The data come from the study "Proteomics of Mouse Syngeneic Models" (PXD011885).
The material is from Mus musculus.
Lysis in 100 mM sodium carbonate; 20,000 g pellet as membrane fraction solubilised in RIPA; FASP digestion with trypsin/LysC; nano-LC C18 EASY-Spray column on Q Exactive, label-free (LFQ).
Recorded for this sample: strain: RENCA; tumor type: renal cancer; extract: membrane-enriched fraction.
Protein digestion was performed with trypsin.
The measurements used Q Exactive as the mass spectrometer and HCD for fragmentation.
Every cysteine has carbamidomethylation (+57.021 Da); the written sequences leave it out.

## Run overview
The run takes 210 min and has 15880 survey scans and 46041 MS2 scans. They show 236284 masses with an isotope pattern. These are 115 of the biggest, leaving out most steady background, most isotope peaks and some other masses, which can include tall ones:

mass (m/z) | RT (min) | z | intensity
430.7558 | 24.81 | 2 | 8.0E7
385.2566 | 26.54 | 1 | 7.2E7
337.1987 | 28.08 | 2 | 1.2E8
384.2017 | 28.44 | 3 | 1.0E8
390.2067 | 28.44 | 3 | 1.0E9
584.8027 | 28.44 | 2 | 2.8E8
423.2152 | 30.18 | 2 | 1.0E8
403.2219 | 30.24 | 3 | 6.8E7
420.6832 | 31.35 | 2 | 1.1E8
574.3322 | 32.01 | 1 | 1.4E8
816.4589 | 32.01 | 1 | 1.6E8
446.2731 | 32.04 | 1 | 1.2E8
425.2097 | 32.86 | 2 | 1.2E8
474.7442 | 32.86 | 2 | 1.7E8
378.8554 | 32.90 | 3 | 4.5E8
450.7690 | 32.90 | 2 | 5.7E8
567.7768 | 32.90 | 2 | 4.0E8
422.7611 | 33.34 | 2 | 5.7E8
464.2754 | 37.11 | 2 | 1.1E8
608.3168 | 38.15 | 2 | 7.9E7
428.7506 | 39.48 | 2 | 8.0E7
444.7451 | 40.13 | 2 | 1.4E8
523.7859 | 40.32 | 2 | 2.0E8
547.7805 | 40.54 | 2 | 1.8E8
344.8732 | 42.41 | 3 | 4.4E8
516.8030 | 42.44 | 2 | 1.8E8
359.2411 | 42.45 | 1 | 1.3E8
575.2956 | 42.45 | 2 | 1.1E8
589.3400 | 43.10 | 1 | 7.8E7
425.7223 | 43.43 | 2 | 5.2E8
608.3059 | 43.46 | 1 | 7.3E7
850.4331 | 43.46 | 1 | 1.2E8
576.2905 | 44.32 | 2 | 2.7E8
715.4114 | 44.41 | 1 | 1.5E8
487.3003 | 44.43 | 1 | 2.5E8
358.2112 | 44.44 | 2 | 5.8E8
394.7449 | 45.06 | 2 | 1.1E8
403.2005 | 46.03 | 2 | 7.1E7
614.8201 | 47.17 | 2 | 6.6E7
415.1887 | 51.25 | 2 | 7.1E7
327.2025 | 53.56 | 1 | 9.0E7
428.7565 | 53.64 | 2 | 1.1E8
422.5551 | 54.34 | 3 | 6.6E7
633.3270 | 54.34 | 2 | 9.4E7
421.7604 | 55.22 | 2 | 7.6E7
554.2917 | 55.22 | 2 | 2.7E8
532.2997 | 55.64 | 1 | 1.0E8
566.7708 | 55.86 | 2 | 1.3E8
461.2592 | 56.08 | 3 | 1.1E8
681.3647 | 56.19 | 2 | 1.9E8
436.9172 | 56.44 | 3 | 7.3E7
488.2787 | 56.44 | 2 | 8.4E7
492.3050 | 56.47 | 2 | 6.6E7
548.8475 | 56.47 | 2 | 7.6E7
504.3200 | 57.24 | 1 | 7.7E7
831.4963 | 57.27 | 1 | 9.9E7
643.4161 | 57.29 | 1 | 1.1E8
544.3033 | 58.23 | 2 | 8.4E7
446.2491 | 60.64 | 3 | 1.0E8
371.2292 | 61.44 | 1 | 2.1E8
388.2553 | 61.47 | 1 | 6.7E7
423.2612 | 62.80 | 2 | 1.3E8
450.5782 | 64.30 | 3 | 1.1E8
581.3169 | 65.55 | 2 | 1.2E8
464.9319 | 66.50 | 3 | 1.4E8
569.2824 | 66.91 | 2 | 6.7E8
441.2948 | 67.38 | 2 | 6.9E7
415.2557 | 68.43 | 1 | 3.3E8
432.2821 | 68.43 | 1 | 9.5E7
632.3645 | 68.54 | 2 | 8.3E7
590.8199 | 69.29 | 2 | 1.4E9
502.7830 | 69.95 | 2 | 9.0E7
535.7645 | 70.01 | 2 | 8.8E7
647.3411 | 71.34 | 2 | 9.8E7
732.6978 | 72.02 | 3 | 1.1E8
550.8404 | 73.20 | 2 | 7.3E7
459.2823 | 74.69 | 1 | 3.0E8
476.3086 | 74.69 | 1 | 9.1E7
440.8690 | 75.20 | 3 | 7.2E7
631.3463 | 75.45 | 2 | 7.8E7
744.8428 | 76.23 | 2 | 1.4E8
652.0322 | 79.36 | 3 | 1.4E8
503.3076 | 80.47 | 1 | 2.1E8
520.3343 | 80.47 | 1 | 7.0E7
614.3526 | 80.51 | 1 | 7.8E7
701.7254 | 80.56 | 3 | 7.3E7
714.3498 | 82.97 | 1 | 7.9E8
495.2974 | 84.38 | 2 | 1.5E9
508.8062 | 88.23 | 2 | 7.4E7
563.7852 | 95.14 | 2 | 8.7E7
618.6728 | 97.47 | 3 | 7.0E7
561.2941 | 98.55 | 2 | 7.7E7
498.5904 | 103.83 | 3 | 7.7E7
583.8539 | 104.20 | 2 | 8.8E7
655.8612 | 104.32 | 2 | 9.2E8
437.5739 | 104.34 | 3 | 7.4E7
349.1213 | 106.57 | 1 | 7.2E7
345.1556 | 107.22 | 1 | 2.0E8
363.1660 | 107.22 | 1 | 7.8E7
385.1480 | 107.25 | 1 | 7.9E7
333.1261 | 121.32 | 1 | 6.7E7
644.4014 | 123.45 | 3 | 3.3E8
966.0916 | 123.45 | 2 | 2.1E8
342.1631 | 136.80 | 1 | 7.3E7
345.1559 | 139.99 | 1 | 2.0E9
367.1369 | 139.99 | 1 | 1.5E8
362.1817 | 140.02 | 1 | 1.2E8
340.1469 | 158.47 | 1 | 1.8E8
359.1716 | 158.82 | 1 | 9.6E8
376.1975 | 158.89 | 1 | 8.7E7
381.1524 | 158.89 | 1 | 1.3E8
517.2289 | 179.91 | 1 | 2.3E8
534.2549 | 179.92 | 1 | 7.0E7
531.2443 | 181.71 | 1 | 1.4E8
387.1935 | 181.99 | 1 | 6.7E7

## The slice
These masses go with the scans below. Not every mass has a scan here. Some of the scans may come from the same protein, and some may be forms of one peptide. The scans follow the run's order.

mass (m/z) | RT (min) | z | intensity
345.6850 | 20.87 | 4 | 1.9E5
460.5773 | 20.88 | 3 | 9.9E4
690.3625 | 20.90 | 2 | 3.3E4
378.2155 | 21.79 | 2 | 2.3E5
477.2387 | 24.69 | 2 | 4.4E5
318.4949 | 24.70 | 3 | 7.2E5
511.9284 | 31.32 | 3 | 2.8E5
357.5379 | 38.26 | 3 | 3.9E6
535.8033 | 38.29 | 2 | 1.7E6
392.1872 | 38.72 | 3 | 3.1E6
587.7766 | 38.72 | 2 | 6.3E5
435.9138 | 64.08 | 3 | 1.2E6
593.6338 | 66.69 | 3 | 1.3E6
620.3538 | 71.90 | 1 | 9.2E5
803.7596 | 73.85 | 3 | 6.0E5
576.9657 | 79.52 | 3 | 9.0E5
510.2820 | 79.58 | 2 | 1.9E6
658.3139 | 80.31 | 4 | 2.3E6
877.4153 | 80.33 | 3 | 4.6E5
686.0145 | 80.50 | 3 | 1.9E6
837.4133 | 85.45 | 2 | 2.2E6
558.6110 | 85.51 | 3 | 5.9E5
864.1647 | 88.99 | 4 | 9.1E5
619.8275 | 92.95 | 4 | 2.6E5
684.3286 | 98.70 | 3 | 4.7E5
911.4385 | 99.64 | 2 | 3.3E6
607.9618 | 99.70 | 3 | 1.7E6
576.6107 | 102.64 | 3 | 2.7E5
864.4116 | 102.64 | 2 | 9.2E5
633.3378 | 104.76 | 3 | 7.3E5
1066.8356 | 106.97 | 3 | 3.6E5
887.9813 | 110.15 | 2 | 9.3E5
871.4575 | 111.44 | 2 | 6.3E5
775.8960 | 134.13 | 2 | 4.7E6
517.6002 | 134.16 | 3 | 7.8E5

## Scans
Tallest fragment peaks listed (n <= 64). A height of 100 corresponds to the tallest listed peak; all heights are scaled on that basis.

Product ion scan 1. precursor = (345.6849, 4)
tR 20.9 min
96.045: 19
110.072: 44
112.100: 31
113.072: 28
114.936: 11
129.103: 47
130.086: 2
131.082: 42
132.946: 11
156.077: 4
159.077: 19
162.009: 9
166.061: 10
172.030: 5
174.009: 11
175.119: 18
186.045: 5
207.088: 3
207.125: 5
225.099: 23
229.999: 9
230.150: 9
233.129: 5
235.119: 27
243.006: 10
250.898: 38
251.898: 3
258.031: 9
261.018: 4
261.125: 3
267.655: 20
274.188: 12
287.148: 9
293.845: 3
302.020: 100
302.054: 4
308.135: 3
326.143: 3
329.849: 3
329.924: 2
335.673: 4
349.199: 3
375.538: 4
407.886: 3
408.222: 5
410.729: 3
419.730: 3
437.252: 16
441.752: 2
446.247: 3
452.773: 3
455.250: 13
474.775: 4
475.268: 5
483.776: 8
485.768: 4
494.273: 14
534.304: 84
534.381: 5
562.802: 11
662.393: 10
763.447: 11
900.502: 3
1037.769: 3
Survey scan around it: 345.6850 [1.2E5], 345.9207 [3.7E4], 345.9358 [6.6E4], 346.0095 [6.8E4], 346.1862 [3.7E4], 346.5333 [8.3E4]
First choice: GTPHSHTKPYVR
Reliability: 0.99
Fragment matches: y1+ +R = 175.119, y2+ +V = 274.188, y3+ +Y = 437.252, y4+ +P = 534.304, y4++ = 267.655, y5+ +K = 662.393, y6+ +T = 763.447, y7+ +H = 900.502, y8++ +S = 494.273, y8+++ = 329.849, y9++ +H = 562.802, y9+++ = 375.538, y10+++ +P = 407.886, b2+ +GT = 159.077, y7-H2O++ = 441.752, a2+ = 131.082, H immonium = 110.072

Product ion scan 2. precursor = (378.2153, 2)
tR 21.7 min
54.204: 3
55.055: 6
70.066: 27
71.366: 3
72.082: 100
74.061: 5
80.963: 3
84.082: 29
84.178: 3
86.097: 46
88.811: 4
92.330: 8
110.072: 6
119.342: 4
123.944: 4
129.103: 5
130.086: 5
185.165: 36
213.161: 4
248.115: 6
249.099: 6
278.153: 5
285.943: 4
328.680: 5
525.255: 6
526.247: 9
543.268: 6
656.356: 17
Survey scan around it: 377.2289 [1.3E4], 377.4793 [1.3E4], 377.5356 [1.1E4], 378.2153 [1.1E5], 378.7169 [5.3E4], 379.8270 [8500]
First choice: no peptide assigned

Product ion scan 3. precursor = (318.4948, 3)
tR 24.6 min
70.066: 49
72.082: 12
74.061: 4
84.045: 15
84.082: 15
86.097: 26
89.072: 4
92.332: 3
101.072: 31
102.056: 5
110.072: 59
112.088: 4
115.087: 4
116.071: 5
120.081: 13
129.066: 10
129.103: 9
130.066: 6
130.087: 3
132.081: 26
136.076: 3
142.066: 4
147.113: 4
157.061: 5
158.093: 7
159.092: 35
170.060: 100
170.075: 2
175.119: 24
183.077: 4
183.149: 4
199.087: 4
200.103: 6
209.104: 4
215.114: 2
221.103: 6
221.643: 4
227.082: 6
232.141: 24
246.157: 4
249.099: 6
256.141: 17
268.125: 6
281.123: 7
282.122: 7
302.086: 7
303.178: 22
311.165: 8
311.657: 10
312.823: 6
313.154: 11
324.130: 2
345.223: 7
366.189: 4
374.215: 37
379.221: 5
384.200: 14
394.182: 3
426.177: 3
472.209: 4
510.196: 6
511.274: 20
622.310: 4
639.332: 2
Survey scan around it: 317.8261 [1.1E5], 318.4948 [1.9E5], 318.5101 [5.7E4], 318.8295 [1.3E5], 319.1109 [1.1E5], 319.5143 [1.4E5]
First choice: WGAQHAGAR
Reliability: 0.99
Fragment matches: y1+ +R = 175.119, y2+ +A = 246.157, y3+ +G = 303.178, y4+ +A = 374.215, y5+ +H = 511.274, y5++ = 256.141, y6+ +Q = 639.332, y8++ +GA = 384.200, y1-NH3+ = 158.093, y6-NH3+ = 622.310, y6-NH3++ = 311.657, b4-NH3+ = 426.177, b5-NH3++ = 282.122, prec-NH3+++ = 312.823, internal-AGA = 200.103, internal-GAQH = 394.182, Q-NH3 immonium = 84.045, Q immonium = 101.072, H immonium = 110.072, R-NH3 immonium = 112.088, W immonium = 159.092

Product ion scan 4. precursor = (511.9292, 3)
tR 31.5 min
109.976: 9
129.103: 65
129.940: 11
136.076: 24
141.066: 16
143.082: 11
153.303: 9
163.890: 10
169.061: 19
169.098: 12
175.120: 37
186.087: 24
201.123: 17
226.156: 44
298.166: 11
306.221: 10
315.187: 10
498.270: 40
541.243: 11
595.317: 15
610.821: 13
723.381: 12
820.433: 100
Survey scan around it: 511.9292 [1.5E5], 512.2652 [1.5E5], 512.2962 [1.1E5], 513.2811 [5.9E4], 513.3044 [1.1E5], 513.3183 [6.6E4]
First choice: ANESSPKPAGPPPER
Reliability: 0.90
Fragment matches: y1+ +R = 175.120, y4+ +PPE = 498.270, y5+ +P = 595.317, y5++ = 298.166, y7+ +AG = 723.381, y8+ +P = 820.433, b2+ +AN = 186.087, b2-NH3+ = 169.061, internal-PA = 169.098, internal-PK = 226.156

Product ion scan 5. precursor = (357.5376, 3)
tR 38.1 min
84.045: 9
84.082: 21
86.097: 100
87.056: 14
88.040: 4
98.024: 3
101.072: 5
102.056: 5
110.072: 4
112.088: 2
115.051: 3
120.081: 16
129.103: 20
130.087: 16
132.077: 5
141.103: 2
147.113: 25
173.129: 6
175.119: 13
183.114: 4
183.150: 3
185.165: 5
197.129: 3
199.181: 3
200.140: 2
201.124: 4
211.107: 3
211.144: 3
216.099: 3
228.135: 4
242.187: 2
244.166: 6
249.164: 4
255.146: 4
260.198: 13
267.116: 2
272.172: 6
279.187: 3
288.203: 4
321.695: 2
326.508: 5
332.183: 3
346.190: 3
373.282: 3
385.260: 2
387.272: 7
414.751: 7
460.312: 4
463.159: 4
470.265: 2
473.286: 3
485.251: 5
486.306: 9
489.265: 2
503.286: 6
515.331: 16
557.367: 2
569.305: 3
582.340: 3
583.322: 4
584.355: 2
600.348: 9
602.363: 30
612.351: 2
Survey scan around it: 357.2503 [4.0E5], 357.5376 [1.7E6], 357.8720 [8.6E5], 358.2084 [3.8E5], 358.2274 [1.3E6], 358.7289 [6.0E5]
First choice: NQDRPSLLK
Reliability: 0.99
Fragment matches: y1+ +K = 147.113, y2+ +L = 260.198, y3+ +L = 373.282, y4+ +S = 460.312, y5+ +P = 557.367, y5++ = 279.187, y7++ +DR = 414.751, y1-H2O+ = 129.103, y1-NH3+ = 130.087, y2-H2O+ = 242.187, y8-NH3++ = 470.265, a1+ = 87.056, Q-NH3 immonium = 84.045, K-NH3 immonium = 84.082, L/I immonium = 86.097, D immonium = 88.040, Q immonium = 101.072, R-NH3 immonium = 112.088

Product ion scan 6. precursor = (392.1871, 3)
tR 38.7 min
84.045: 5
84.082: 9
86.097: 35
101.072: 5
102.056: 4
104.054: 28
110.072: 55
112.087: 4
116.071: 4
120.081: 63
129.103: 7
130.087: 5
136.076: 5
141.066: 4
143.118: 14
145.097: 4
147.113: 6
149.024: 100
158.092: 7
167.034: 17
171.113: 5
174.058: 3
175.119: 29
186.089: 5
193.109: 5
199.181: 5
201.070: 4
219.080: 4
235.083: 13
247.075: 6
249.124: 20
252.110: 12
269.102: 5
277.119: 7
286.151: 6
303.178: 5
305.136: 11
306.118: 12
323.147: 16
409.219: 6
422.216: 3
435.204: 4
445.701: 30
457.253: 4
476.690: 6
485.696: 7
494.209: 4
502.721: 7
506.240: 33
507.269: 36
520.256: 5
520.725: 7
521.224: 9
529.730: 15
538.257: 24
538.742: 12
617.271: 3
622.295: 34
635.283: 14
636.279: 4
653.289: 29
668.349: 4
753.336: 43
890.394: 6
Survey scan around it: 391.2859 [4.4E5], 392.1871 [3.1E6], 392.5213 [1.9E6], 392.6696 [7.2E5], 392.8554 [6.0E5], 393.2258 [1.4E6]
First choice: VANHMDGFQR
Reliability: 0.99
Fragment matches: y1+ +R = 175.119, y2+ +Q = 303.178, y4+ +GF = 507.269, y5+ +D = 622.295, y6+ +M = 753.336, y7+ +H = 890.394, y7++ = 445.701, y8++ +N = 502.721, b2+ +VA = 171.113, b4+ +NH = 422.216, y1-NH3+ = 158.092, y2-NH3+ = 286.151, y8-NH3++ = 494.209, y9-NH3++ = 529.730, a2+ = 143.118, internal-AN = 186.089, internal-MD-CO = 219.080, internal-MD = 247.075, internal-NH = 252.110, internal-ANH = 323.147, Q-NH3 immonium = 84.045, Q immonium = 101.072, M immonium = 104.054, H immonium = 110.072, R-NH3 immonium = 112.087, F immonium = 120.081

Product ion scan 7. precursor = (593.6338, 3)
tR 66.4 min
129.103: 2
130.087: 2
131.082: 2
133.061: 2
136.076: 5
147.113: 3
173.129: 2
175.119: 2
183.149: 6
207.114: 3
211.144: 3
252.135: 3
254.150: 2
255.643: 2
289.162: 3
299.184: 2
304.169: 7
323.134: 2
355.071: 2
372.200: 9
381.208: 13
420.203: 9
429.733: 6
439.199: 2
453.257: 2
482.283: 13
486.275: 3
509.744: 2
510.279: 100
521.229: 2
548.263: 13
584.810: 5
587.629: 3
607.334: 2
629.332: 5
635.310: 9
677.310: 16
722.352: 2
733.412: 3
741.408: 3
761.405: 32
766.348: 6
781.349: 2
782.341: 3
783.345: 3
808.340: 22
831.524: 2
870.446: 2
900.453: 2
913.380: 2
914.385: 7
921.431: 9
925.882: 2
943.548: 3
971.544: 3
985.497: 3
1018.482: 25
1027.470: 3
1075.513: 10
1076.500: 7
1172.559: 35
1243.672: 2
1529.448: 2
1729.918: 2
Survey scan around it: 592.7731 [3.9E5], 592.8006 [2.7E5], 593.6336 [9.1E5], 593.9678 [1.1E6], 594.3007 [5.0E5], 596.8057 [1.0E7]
First choice: NKGNTFVPCEEKDLK
Reliability: 0.45
Fragment matches: y1+ +K = 147.113, y7+ = 921.431, b7+ = 761.405, b7++ = 381.208, b8++ +P = 429.733, b9+ +C = 1018.482, b9++ = 509.744, y1-H2O+ = 129.103, y1-NH3+ = 130.087, b7-H2O++ = 372.200, prec-H2O+++ = 587.629

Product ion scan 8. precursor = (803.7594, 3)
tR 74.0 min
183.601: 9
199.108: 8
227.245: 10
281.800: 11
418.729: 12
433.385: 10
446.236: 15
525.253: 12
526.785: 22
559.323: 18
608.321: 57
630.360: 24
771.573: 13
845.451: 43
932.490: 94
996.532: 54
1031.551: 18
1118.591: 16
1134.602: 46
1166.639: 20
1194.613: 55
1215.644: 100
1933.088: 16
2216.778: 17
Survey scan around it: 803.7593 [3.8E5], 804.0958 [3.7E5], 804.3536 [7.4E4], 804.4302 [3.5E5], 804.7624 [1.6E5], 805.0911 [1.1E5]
First choice: AAPPRPGTFTPTPSVSSQALSSPR
Reliability: 0.90
Fragment matches: y4+ = 446.236, y5+ +L = 559.323, y6+ +A = 630.360, y8+ +SQ = 845.451, y9+ +S = 932.490, y10+ +V = 1031.551, y11+ +S = 1118.591, y12+ +P = 1215.644, y12++ = 608.321, b10+ = 996.532, b12+ +PT = 1194.613, a12+ = 1166.639, internal-TP = 199.108

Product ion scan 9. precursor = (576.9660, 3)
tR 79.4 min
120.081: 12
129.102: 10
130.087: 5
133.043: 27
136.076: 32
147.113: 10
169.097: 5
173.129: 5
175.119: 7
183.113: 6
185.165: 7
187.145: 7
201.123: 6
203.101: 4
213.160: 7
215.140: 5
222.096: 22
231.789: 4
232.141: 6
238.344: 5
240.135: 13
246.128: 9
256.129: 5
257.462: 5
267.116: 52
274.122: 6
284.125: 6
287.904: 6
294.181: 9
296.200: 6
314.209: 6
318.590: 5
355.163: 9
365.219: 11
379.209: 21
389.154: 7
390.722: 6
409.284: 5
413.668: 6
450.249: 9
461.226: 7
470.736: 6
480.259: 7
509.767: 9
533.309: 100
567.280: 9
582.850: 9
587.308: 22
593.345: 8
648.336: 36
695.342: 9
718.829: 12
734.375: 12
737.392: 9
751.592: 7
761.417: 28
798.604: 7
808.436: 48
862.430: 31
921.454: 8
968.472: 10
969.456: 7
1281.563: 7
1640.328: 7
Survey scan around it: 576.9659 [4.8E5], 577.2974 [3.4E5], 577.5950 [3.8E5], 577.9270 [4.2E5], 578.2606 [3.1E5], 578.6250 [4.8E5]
First choice: IGAHTLSGACLDPAAFK
Reliability: 0.99
Fragment matches: y1+ +K = 147.113, y2+ +F = 294.181, y3+ +A = 365.219, y3++ = 183.113, y5+ +PA = 533.309, y6+ +D = 648.336, y7+ +L = 761.417, y8+ +C = 921.454, y8++ = 461.226, b4+ = 379.209, b5+ +T = 480.259, b6+ +L = 593.345, b8+ +SG = 737.392, b9+ +A = 808.436, b10+ +C = 968.472, y1-H2O+ = 129.102, y1-NH3+ = 130.087, internal-PA = 169.097, internal-LS-CO = 173.129, internal-TL-CO = 187.145, internal-LS = 201.123, internal-TL = 215.140, internal-PAA = 240.135, internal-CL-CO = 246.128, internal-CL = 274.122, internal-DPA = 284.125, internal-DPAA = 355.163, F immonium = 120.081, C(cam) immonium = 133.043

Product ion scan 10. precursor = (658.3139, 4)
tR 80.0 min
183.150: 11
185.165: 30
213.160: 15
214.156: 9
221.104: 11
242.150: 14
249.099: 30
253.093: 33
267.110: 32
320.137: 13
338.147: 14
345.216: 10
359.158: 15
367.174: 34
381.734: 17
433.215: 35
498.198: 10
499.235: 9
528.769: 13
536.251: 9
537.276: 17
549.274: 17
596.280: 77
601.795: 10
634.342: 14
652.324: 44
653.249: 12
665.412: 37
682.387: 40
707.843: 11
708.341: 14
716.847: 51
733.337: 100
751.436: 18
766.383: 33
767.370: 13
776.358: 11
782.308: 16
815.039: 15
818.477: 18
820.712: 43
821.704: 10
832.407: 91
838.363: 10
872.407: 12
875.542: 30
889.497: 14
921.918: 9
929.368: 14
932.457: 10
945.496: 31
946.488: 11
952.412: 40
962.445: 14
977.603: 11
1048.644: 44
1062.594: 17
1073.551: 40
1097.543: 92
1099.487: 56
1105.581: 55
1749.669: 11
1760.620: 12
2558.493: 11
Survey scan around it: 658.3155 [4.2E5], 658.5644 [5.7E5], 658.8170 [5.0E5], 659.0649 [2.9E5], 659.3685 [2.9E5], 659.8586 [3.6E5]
First choice: GIDSEGHAANFVETEQIVHYSGNR
Reliability: 0.99
Fragment matches: y4+ = 433.215, y5+ +Y = 596.280, y6+ +H = 733.337, y6++ = 367.174, y7+ +V = 832.407, y8+ +I = 945.496, y9+ +Q = 1073.551, y9++ = 537.276, y10++ +E = 601.795, y11++ +T = 652.324, y12++ +E = 716.847, y13++ +V = 766.383, y16++ +ANF = 932.457, y22+++ = 820.712, b9+ = 838.363, b10+ +N = 952.412, b11+ +F = 1099.487, y9-NH3++ = 528.769, y12-H2O++ = 707.843, y12-NH3++ = 708.341, internal-IV-CO = 185.165, internal-IV = 213.160, internal-QI-CO = 214.156, internal-QI = 242.150, internal-TEQ = 359.158
Probable second peptide in the scan: EHALLAYTLGVK (2+), giving b2+ = 267.110, b3+ = 338.147, y7+ = 751.436, y9+ = 977.603, y10+ = 1048.644

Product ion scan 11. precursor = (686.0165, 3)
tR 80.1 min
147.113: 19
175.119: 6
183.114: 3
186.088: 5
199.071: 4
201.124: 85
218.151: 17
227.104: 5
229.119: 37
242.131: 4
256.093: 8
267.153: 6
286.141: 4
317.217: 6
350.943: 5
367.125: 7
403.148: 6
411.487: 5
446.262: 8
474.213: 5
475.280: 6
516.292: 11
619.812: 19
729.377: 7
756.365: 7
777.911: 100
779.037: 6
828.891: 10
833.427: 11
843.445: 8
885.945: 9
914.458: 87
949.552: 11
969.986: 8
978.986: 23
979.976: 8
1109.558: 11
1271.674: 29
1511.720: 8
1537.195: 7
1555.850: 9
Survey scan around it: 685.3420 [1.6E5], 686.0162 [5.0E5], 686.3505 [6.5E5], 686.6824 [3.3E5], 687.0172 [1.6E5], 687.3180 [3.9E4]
First choice: VEGSEPSVTYYRLEEVAK
Reliability: 0.99
Fragment matches: y1+ +K = 147.113, y2+ +A = 218.151, y3+ +V = 317.217, y4+ +E = 446.262, y10+ = 1271.674, y12++ +SV = 729.377, y13++ +P = 777.911, y15++ +SE = 885.945, y16++ +G = 914.458, y17++ +E = 978.986, b2+ +VE = 229.119, b3+ +G = 286.141, y14-H2O++ = 833.427, y17-H2O++ = 969.986, a2+ = 201.124, internal-EP = 227.104, internal-EGSE = 403.148

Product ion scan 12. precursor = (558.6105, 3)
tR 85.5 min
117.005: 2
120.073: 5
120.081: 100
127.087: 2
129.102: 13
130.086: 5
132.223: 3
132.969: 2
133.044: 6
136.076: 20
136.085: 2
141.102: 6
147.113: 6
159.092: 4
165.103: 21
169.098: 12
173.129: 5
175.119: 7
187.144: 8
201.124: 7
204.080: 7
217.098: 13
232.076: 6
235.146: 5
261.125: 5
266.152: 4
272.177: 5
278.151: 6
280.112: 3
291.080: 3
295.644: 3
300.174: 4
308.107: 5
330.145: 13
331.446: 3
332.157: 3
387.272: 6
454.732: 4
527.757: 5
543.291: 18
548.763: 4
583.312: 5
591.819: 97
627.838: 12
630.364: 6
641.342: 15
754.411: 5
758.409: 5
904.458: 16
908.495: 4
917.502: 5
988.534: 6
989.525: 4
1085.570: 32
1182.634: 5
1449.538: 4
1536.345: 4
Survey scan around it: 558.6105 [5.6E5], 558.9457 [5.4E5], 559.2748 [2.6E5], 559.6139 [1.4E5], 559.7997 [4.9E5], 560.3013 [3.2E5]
First choice: [Acetyl]-AFCAPPAYLTHQQK
Reliability: 0.99
Fragment matches: y1+ +K = 147.113, y5+ = 641.342, y6+ +L = 754.411, y7+ +Y = 917.502, y8+ +A = 988.534, y9+ +P = 1085.570, y9++ = 543.291, y10+ +P = 1182.634, y10++ = 591.819, b2+ +[Acetyl]-AF = 261.125, y1-H2O+ = 129.102, y1-NH3+ = 130.086, y10-NH3++ = 583.312, internal-AP-CO = 141.102, internal-AP = 169.098, internal-CA-CO = 204.080, internal-CA = 232.076, internal-APP = 266.152, internal-FC-CO = 280.112, internal-FC = 308.107, F immonium = 120.081, C(cam) immonium = 133.044, Y immonium = 136.076

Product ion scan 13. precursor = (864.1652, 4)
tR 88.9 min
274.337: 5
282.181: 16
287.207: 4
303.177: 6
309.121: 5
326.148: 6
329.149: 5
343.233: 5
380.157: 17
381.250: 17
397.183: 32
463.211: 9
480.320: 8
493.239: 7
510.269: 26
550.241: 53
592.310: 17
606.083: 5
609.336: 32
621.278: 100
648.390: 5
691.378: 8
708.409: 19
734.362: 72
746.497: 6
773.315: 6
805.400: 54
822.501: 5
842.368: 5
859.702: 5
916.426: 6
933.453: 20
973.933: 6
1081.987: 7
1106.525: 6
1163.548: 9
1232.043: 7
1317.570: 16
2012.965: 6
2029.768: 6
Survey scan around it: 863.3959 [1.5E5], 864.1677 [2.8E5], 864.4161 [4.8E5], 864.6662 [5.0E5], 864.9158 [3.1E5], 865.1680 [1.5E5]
First choice: NNPAIVVIGNNGQINYDHQN[Deamidated]DGATQALASCQR
Reliability: 0.20
Other contenders: NNPAIVVIGNN[Deamidated]GQINYDHQNDGATQALASCQR, probability 0.15; NNPAIVVIGNNGQIN[Deamidated]YDHQNDGATQALASCQR, probability 0.15; NNPAIVVIGNNGQINYDHQNDGATQ[Deamidated]ALASCQR, probability 0.10
Same sequence; the site is what is uncertain.
Fragment matches (best match): y2+ +QR = 303.177, y3+ +C = 463.211, y4+ +S = 550.241, y5+ +A = 621.278, y6+ +L = 734.362, y7+ +A = 805.400, y8+ +Q = 933.453, y19++ = 1081.987, b3+ +NNP = 326.148, b4+ +A = 397.183, b5+ +I = 510.269, b6+ +V = 609.336, b7+ +V = 708.409, y8-NH3+ = 916.426, b3-NH3+ = 309.121, b4-NH3+ = 380.157, b5-NH3+ = 493.239, b6-NH3+ = 592.310, b7-NH3+ = 691.378, internal-PAI = 282.181, internal-PAIV = 381.250, internal-PAIVV = 480.320

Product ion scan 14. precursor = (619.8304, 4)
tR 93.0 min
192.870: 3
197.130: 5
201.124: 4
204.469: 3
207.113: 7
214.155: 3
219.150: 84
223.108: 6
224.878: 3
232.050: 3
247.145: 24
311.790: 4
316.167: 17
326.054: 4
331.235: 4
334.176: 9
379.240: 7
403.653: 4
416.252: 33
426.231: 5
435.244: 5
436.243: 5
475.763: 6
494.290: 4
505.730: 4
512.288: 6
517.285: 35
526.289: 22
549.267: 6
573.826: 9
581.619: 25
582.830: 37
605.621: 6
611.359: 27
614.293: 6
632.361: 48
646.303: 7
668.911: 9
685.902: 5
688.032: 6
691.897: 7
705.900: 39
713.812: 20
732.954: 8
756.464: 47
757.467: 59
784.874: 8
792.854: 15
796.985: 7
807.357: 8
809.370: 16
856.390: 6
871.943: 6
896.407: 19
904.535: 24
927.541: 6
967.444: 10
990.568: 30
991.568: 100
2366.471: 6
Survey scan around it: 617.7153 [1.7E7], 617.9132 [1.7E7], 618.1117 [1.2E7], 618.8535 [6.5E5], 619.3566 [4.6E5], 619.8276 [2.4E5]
First choice: FIRPLHEGTLVFVASYDDPATK
Reliability: 0.90
Fragment matches: y4+ = 416.252, y6+ +DD = 646.303, y7+ +Y = 809.370, y8+ +S = 896.407, y9+ +A = 967.444, b8++ = 475.763, b9++ +T = 526.289, b10++ +L = 582.830, b11++ +V = 632.361, b12++ +F = 705.900, b9-H2O++ = 517.285, b10-H2O++ = 573.826

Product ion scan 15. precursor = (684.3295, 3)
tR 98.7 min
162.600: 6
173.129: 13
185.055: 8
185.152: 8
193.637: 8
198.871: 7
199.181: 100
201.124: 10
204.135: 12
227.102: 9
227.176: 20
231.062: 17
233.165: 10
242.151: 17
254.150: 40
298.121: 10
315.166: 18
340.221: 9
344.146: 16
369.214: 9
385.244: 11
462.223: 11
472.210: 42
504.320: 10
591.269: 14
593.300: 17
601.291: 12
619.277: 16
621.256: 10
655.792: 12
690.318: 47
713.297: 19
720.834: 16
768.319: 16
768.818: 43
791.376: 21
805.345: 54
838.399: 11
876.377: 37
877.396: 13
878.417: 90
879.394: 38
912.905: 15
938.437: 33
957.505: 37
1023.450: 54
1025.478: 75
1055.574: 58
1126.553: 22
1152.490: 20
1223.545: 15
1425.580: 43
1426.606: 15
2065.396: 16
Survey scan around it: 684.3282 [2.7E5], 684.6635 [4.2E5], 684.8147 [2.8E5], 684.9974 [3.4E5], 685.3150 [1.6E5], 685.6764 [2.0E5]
First choice: no confident match

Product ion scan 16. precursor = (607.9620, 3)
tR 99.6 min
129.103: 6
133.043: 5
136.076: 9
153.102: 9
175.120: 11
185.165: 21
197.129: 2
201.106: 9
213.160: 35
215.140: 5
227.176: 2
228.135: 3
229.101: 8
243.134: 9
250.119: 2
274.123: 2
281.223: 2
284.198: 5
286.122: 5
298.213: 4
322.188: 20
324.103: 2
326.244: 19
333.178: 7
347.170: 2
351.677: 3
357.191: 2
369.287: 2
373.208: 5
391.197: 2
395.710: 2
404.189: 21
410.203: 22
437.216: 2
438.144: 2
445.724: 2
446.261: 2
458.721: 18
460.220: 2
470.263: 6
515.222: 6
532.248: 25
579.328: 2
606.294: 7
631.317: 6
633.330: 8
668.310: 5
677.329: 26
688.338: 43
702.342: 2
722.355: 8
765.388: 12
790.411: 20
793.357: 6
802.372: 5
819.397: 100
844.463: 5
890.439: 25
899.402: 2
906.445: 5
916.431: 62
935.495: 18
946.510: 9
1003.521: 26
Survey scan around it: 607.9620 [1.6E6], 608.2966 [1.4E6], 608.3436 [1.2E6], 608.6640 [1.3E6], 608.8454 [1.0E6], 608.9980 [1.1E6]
First choice: LELNYCIPMGVQGGDR
Reliability: 0.99
Fragment matches: y1+ +R = 175.120, y3+ +GD = 347.170, y4+ +G = 404.189, y5+ +Q = 532.248, y6+ +V = 631.317, y7+ +G = 688.338, y9+ +PM = 916.431, y9++ = 458.721, b2+ +LE = 243.134, b4+ +LN = 470.263, b5+ +Y = 633.330, b6+ +C = 793.357, b7+ +I = 906.445, y5-NH3+ = 515.222, y9-NH3+ = 899.402, a2+ = 215.140, internal-PMG = 286.122, internal-LNY = 391.197, internal-NYC = 438.144, C(cam) immonium = 133.043, Y immonium = 136.076
Probable second peptide in the scan: VSHALAEGLGVIACIGEK (3+), giving y3+ = 333.178, y4+ = 446.261, b6+ = 579.328, y5+ = 606.294, y6+ = 677.329, b8+ = 765.388, y7+ = 790.411, b10+ = 935.495, y9+ = 946.510

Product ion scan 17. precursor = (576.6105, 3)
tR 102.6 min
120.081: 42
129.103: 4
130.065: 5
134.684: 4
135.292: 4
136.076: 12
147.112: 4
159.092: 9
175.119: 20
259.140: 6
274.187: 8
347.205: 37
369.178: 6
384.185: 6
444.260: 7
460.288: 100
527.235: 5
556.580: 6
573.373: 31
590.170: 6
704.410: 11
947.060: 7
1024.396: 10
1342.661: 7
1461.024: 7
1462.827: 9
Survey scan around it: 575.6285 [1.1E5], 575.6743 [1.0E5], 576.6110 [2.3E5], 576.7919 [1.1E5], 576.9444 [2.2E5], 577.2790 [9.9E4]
First choice: LGTDESCFNMILATR
Reliability: 0.90
Fragment matches: y1+ +R = 175.119, y3+ +AT = 347.205, y4+ +L = 460.288, y5+ +I = 573.373, y6+ +M = 704.410, y2-NH3+ = 259.140, b4-H2O+ = 369.178, F immonium = 120.081

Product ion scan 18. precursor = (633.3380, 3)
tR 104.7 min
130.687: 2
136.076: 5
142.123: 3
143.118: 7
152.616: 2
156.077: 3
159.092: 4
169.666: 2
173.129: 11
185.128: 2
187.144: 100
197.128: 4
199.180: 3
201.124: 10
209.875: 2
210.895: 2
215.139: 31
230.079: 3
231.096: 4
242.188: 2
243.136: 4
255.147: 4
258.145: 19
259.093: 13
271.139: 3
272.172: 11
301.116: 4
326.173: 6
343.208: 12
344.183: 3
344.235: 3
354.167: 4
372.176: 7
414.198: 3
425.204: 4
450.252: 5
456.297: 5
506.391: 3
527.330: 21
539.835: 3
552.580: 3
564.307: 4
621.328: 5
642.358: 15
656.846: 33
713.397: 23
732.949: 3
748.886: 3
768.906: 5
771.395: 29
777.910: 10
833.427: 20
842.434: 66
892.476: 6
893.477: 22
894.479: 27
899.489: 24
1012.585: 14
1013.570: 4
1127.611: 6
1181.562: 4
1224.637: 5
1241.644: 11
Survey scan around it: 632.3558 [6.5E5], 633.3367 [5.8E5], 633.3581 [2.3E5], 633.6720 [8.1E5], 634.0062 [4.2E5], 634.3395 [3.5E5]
First choice: TLEELANDIKEDAIAPR
Reliability: 0.99
Fragment matches: y2+ +PR = 272.172, y3+ +A = 343.208, y4+ +I = 456.297, y5+ +A = 527.330, y6+ +D = 642.358, y8+ +KE = 899.489, y8++ = 450.252, y9+ +I = 1012.585, y11+ +ND = 1241.644, y11++ = 621.328, y12++ +A = 656.846, y13++ +L = 713.397, y14++ +E = 777.910, y15++ +E = 842.434, b2+ +TL = 215.139, b3+ +E = 344.183, b7+ = 771.395, b10+ +DIK = 1127.611, b10++ = 564.307, y2-NH3+ = 255.147, y11-NH3+ = 1224.637, y14-H2O++ = 768.906, y15-H2O++ = 833.427, b2-H2O+ = 197.128, b3-H2O+ = 326.173, a2+ = 187.144, internal-LA = 185.128, internal-ND = 230.079, internal-EE-CO = 231.096, internal-IK = 242.188, internal-LE = 243.136, internal-KE = 258.145, internal-EE = 259.093, internal-AND = 301.116, internal-LEE-H2O = 354.167, internal-LEE = 372.176, internal-LAND = 414.198

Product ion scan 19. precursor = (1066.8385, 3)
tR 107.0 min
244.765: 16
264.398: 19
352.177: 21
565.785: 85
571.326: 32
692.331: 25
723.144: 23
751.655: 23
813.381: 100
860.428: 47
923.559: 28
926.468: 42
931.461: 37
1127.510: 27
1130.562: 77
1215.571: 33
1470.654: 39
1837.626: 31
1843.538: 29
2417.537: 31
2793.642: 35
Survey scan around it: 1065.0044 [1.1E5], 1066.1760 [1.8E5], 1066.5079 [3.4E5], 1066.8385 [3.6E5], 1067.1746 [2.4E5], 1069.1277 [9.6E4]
First choice: not identified

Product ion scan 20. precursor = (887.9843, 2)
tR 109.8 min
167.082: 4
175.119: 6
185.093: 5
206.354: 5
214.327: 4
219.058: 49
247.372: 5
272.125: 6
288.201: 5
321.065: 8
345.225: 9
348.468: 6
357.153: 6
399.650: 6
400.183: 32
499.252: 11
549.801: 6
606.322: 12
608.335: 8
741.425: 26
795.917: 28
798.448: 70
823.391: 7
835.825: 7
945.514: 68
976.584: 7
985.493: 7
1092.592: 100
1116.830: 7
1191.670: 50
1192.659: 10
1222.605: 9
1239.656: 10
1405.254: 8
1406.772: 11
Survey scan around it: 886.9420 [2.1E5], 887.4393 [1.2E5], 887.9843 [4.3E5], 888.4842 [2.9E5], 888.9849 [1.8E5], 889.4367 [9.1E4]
First choice: LAPSSQVFFGPALDAVR
Reliability: 0.99
Fragment matches: y1+ +R = 175.119, y3+ +AV = 345.225, y7+ = 741.425, y8+ +G = 798.448, y9+ +F = 945.514, y10+ +F = 1092.592, y15++ = 795.917, internal-PS-H2O = 167.082, internal-PS = 185.093, internal-PSS = 272.125, internal-PSSQ = 400.183, internal-PSSQV = 499.252

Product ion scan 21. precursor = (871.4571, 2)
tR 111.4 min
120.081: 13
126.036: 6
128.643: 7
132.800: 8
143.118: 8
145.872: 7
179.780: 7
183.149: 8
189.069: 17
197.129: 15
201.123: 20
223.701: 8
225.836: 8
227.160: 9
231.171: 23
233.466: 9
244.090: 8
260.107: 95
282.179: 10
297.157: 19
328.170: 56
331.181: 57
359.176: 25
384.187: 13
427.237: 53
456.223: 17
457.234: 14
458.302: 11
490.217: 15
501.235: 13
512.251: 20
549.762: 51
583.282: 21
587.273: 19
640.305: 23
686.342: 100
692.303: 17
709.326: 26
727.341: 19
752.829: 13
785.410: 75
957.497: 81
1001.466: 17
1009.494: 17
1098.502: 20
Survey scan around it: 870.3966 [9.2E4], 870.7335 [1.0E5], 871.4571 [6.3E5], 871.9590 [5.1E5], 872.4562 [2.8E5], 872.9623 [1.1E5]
First choice: MGAVPVMVPAQSQAGSLV
Reliability: 0.90
Fragment matches: y2+ +LV = 231.171, y10+ = 957.497, b2+ +MG = 189.069, b3+ +A = 260.107, b4+ +V = 359.176, b5+ +P = 456.223, b7+ +VM = 686.342, b8+ +V = 785.410, a4+ = 331.181, internal-PAQ = 297.157, internal-PVM = 328.170, internal-PAQS = 384.187, internal-VPVM = 427.237, internal-PAQSQ = 512.251, internal-PAQSQA = 583.282

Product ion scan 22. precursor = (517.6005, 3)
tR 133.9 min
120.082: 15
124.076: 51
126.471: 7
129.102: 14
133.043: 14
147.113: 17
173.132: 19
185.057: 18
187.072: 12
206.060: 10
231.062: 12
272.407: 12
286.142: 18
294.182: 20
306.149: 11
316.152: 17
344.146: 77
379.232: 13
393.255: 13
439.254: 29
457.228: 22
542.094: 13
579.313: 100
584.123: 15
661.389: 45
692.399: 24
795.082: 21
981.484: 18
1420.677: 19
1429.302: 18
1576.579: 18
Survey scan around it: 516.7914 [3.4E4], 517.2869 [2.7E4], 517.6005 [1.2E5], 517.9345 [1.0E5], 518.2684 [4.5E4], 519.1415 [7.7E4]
First choice: DDIIICEIGEVFK
Reliability: 0.99
Fragment matches: y1+ +K = 147.113, y2+ +F = 294.182, y3+ +V = 393.255, y5+ +GE = 579.313, y6+ +I = 692.399, b2+ +DD = 231.062, b3+ +I = 344.146, b4+ +I = 457.228, y1-H2O+ = 129.102, a3+ = 316.152, internal-GE = 187.072, internal-GEV = 286.142, F immonium = 120.082, C(cam) immonium = 133.043

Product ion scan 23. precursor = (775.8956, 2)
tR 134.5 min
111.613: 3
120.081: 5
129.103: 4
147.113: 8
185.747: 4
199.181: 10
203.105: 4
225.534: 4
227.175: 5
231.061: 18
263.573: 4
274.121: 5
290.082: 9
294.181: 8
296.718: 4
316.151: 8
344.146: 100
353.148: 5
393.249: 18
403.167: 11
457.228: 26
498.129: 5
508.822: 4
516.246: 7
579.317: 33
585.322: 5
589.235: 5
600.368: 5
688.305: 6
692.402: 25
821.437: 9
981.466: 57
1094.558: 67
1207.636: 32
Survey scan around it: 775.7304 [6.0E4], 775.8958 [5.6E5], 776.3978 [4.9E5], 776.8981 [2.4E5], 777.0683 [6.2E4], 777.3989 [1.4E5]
Same neutral mass as scan 22, in a different charge state. Shared peaks include scan 22's b2+, b3+, b4+, y1+, y2+, y3+, y5+ and y6+.
First choice: DDIIICEIGEVFK
Reliability: 0.99
Fragment matches: y1+ +K = 147.113, y2+ +F = 294.181, y3+ +V = 393.249, y5+ +GE = 579.317, y6+ +I = 692.402, y7+ +E = 821.437, y8+ +C = 981.466, y9+ +I = 1094.558, y10+ +I = 1207.636, b2+ +DD = 231.061, b3+ +I = 344.146, b4+ +I = 457.228, y1-H2O+ = 129.103, a3+ = 316.151, internal-II-CO = 199.181, internal-II = 227.175, internal-IC = 274.121, internal-CE = 290.082, internal-ICE = 403.167, internal-IICE = 516.246, F immonium = 120.081

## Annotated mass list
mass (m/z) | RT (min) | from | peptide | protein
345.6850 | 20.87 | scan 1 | GTPHSHTKPYVR | Rpl18
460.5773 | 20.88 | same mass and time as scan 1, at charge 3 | GTPHSHTKPYVR | Rpl18
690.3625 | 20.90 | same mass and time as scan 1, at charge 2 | GTPHSHTKPYVR | Rpl18
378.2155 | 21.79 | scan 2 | unknown | -
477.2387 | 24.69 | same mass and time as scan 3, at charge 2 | WGAQHAGAR | Predicted gene 20431 (E9PY39)
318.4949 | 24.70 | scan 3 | WGAQHAGAR | Predicted gene 20431 (E9PY39)
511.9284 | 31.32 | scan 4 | ANESSPKPAGPPPER | Aif1l
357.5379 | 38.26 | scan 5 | NQDRPSLLK | Cers2
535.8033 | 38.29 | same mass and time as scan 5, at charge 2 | NQDRPSLLK | Cers2
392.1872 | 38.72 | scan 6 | VANHMDGFQR | Sacm1l
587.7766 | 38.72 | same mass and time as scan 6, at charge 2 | VANHMDGFQR | Sacm1l
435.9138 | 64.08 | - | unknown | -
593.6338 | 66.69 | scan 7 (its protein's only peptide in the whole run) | NKGNTFVPCEEKDLK (only a guess) | Adam7, if the peptide is right (rests on one peptide)
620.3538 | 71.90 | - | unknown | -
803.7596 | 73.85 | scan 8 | AAPPRPGTFTPTPSVSSQALSSPR | Esam
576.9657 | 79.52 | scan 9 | IGAHTLSGACLDPAAFK | Etfdh
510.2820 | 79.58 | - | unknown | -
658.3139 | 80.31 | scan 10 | GIDSEGHAANFVETEQIVHYSGNR | Sacm1l
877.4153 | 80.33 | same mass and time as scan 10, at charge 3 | GIDSEGHAANFVETEQIVHYSGNR | Sacm1l
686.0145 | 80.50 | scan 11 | VEGSEPSVTYYRLEEVAK | Cyb5b
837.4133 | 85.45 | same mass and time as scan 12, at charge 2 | [Acetyl]-AFCAPPAYLTHQQK | Ndufb9
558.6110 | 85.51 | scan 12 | [Acetyl]-AFCAPPAYLTHQQK | Ndufb9
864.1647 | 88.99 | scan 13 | NNPAIVVIGNNGQINYDHQN[Deamidated]DGATQALASCQR (only a guess) | Lman1, if the peptide is right
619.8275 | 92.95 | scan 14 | FIRPLHEGTLVFVASYDDPATK | Fam3a
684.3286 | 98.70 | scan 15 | unknown | -
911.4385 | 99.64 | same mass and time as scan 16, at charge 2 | LELNYCIPMGVQGGDR | Samm50
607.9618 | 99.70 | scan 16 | LELNYCIPMGVQGGDR | Samm50
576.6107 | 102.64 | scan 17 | LGTDESCFNMILATR | Anxa7
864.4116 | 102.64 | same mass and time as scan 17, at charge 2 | LGTDESCFNMILATR | Anxa7
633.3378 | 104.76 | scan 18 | TLEELANDIKEDAIAPR | Esam
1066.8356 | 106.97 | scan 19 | unknown | -
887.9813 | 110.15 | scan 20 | LAPSSQVFFGPALDAVR | Esam
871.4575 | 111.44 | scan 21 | MGAVPVMVPAQSQAGSLV | Esam
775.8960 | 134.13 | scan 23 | DDIIICEIGEVFK | Samm50
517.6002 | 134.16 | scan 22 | DDIIICEIGEVFK | Samm50

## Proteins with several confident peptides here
- Scans 6 and 10: 2 peptides of Phosphatidylinositol-3-phosphatase SAC1 (Sacm1l, Q9EP69). These scans cover residues 227-250 and 281-290 of its 587 residues.
- Scans 8, 18, 20 and 21: 4 peptides of Endothelial cell-selective adhesion molecule (Esam, Q925F2). These scans cover residues 193-209, 280-296, 327-350 and 377-394 of its 394 residues.
- Scans 16, 22 and 23: 2 peptides of Sorting and assembly machinery component 50 homolog (Samm50, Q8BGH2). These scans cover residues 60-72 and 440-455 of its 469 residues.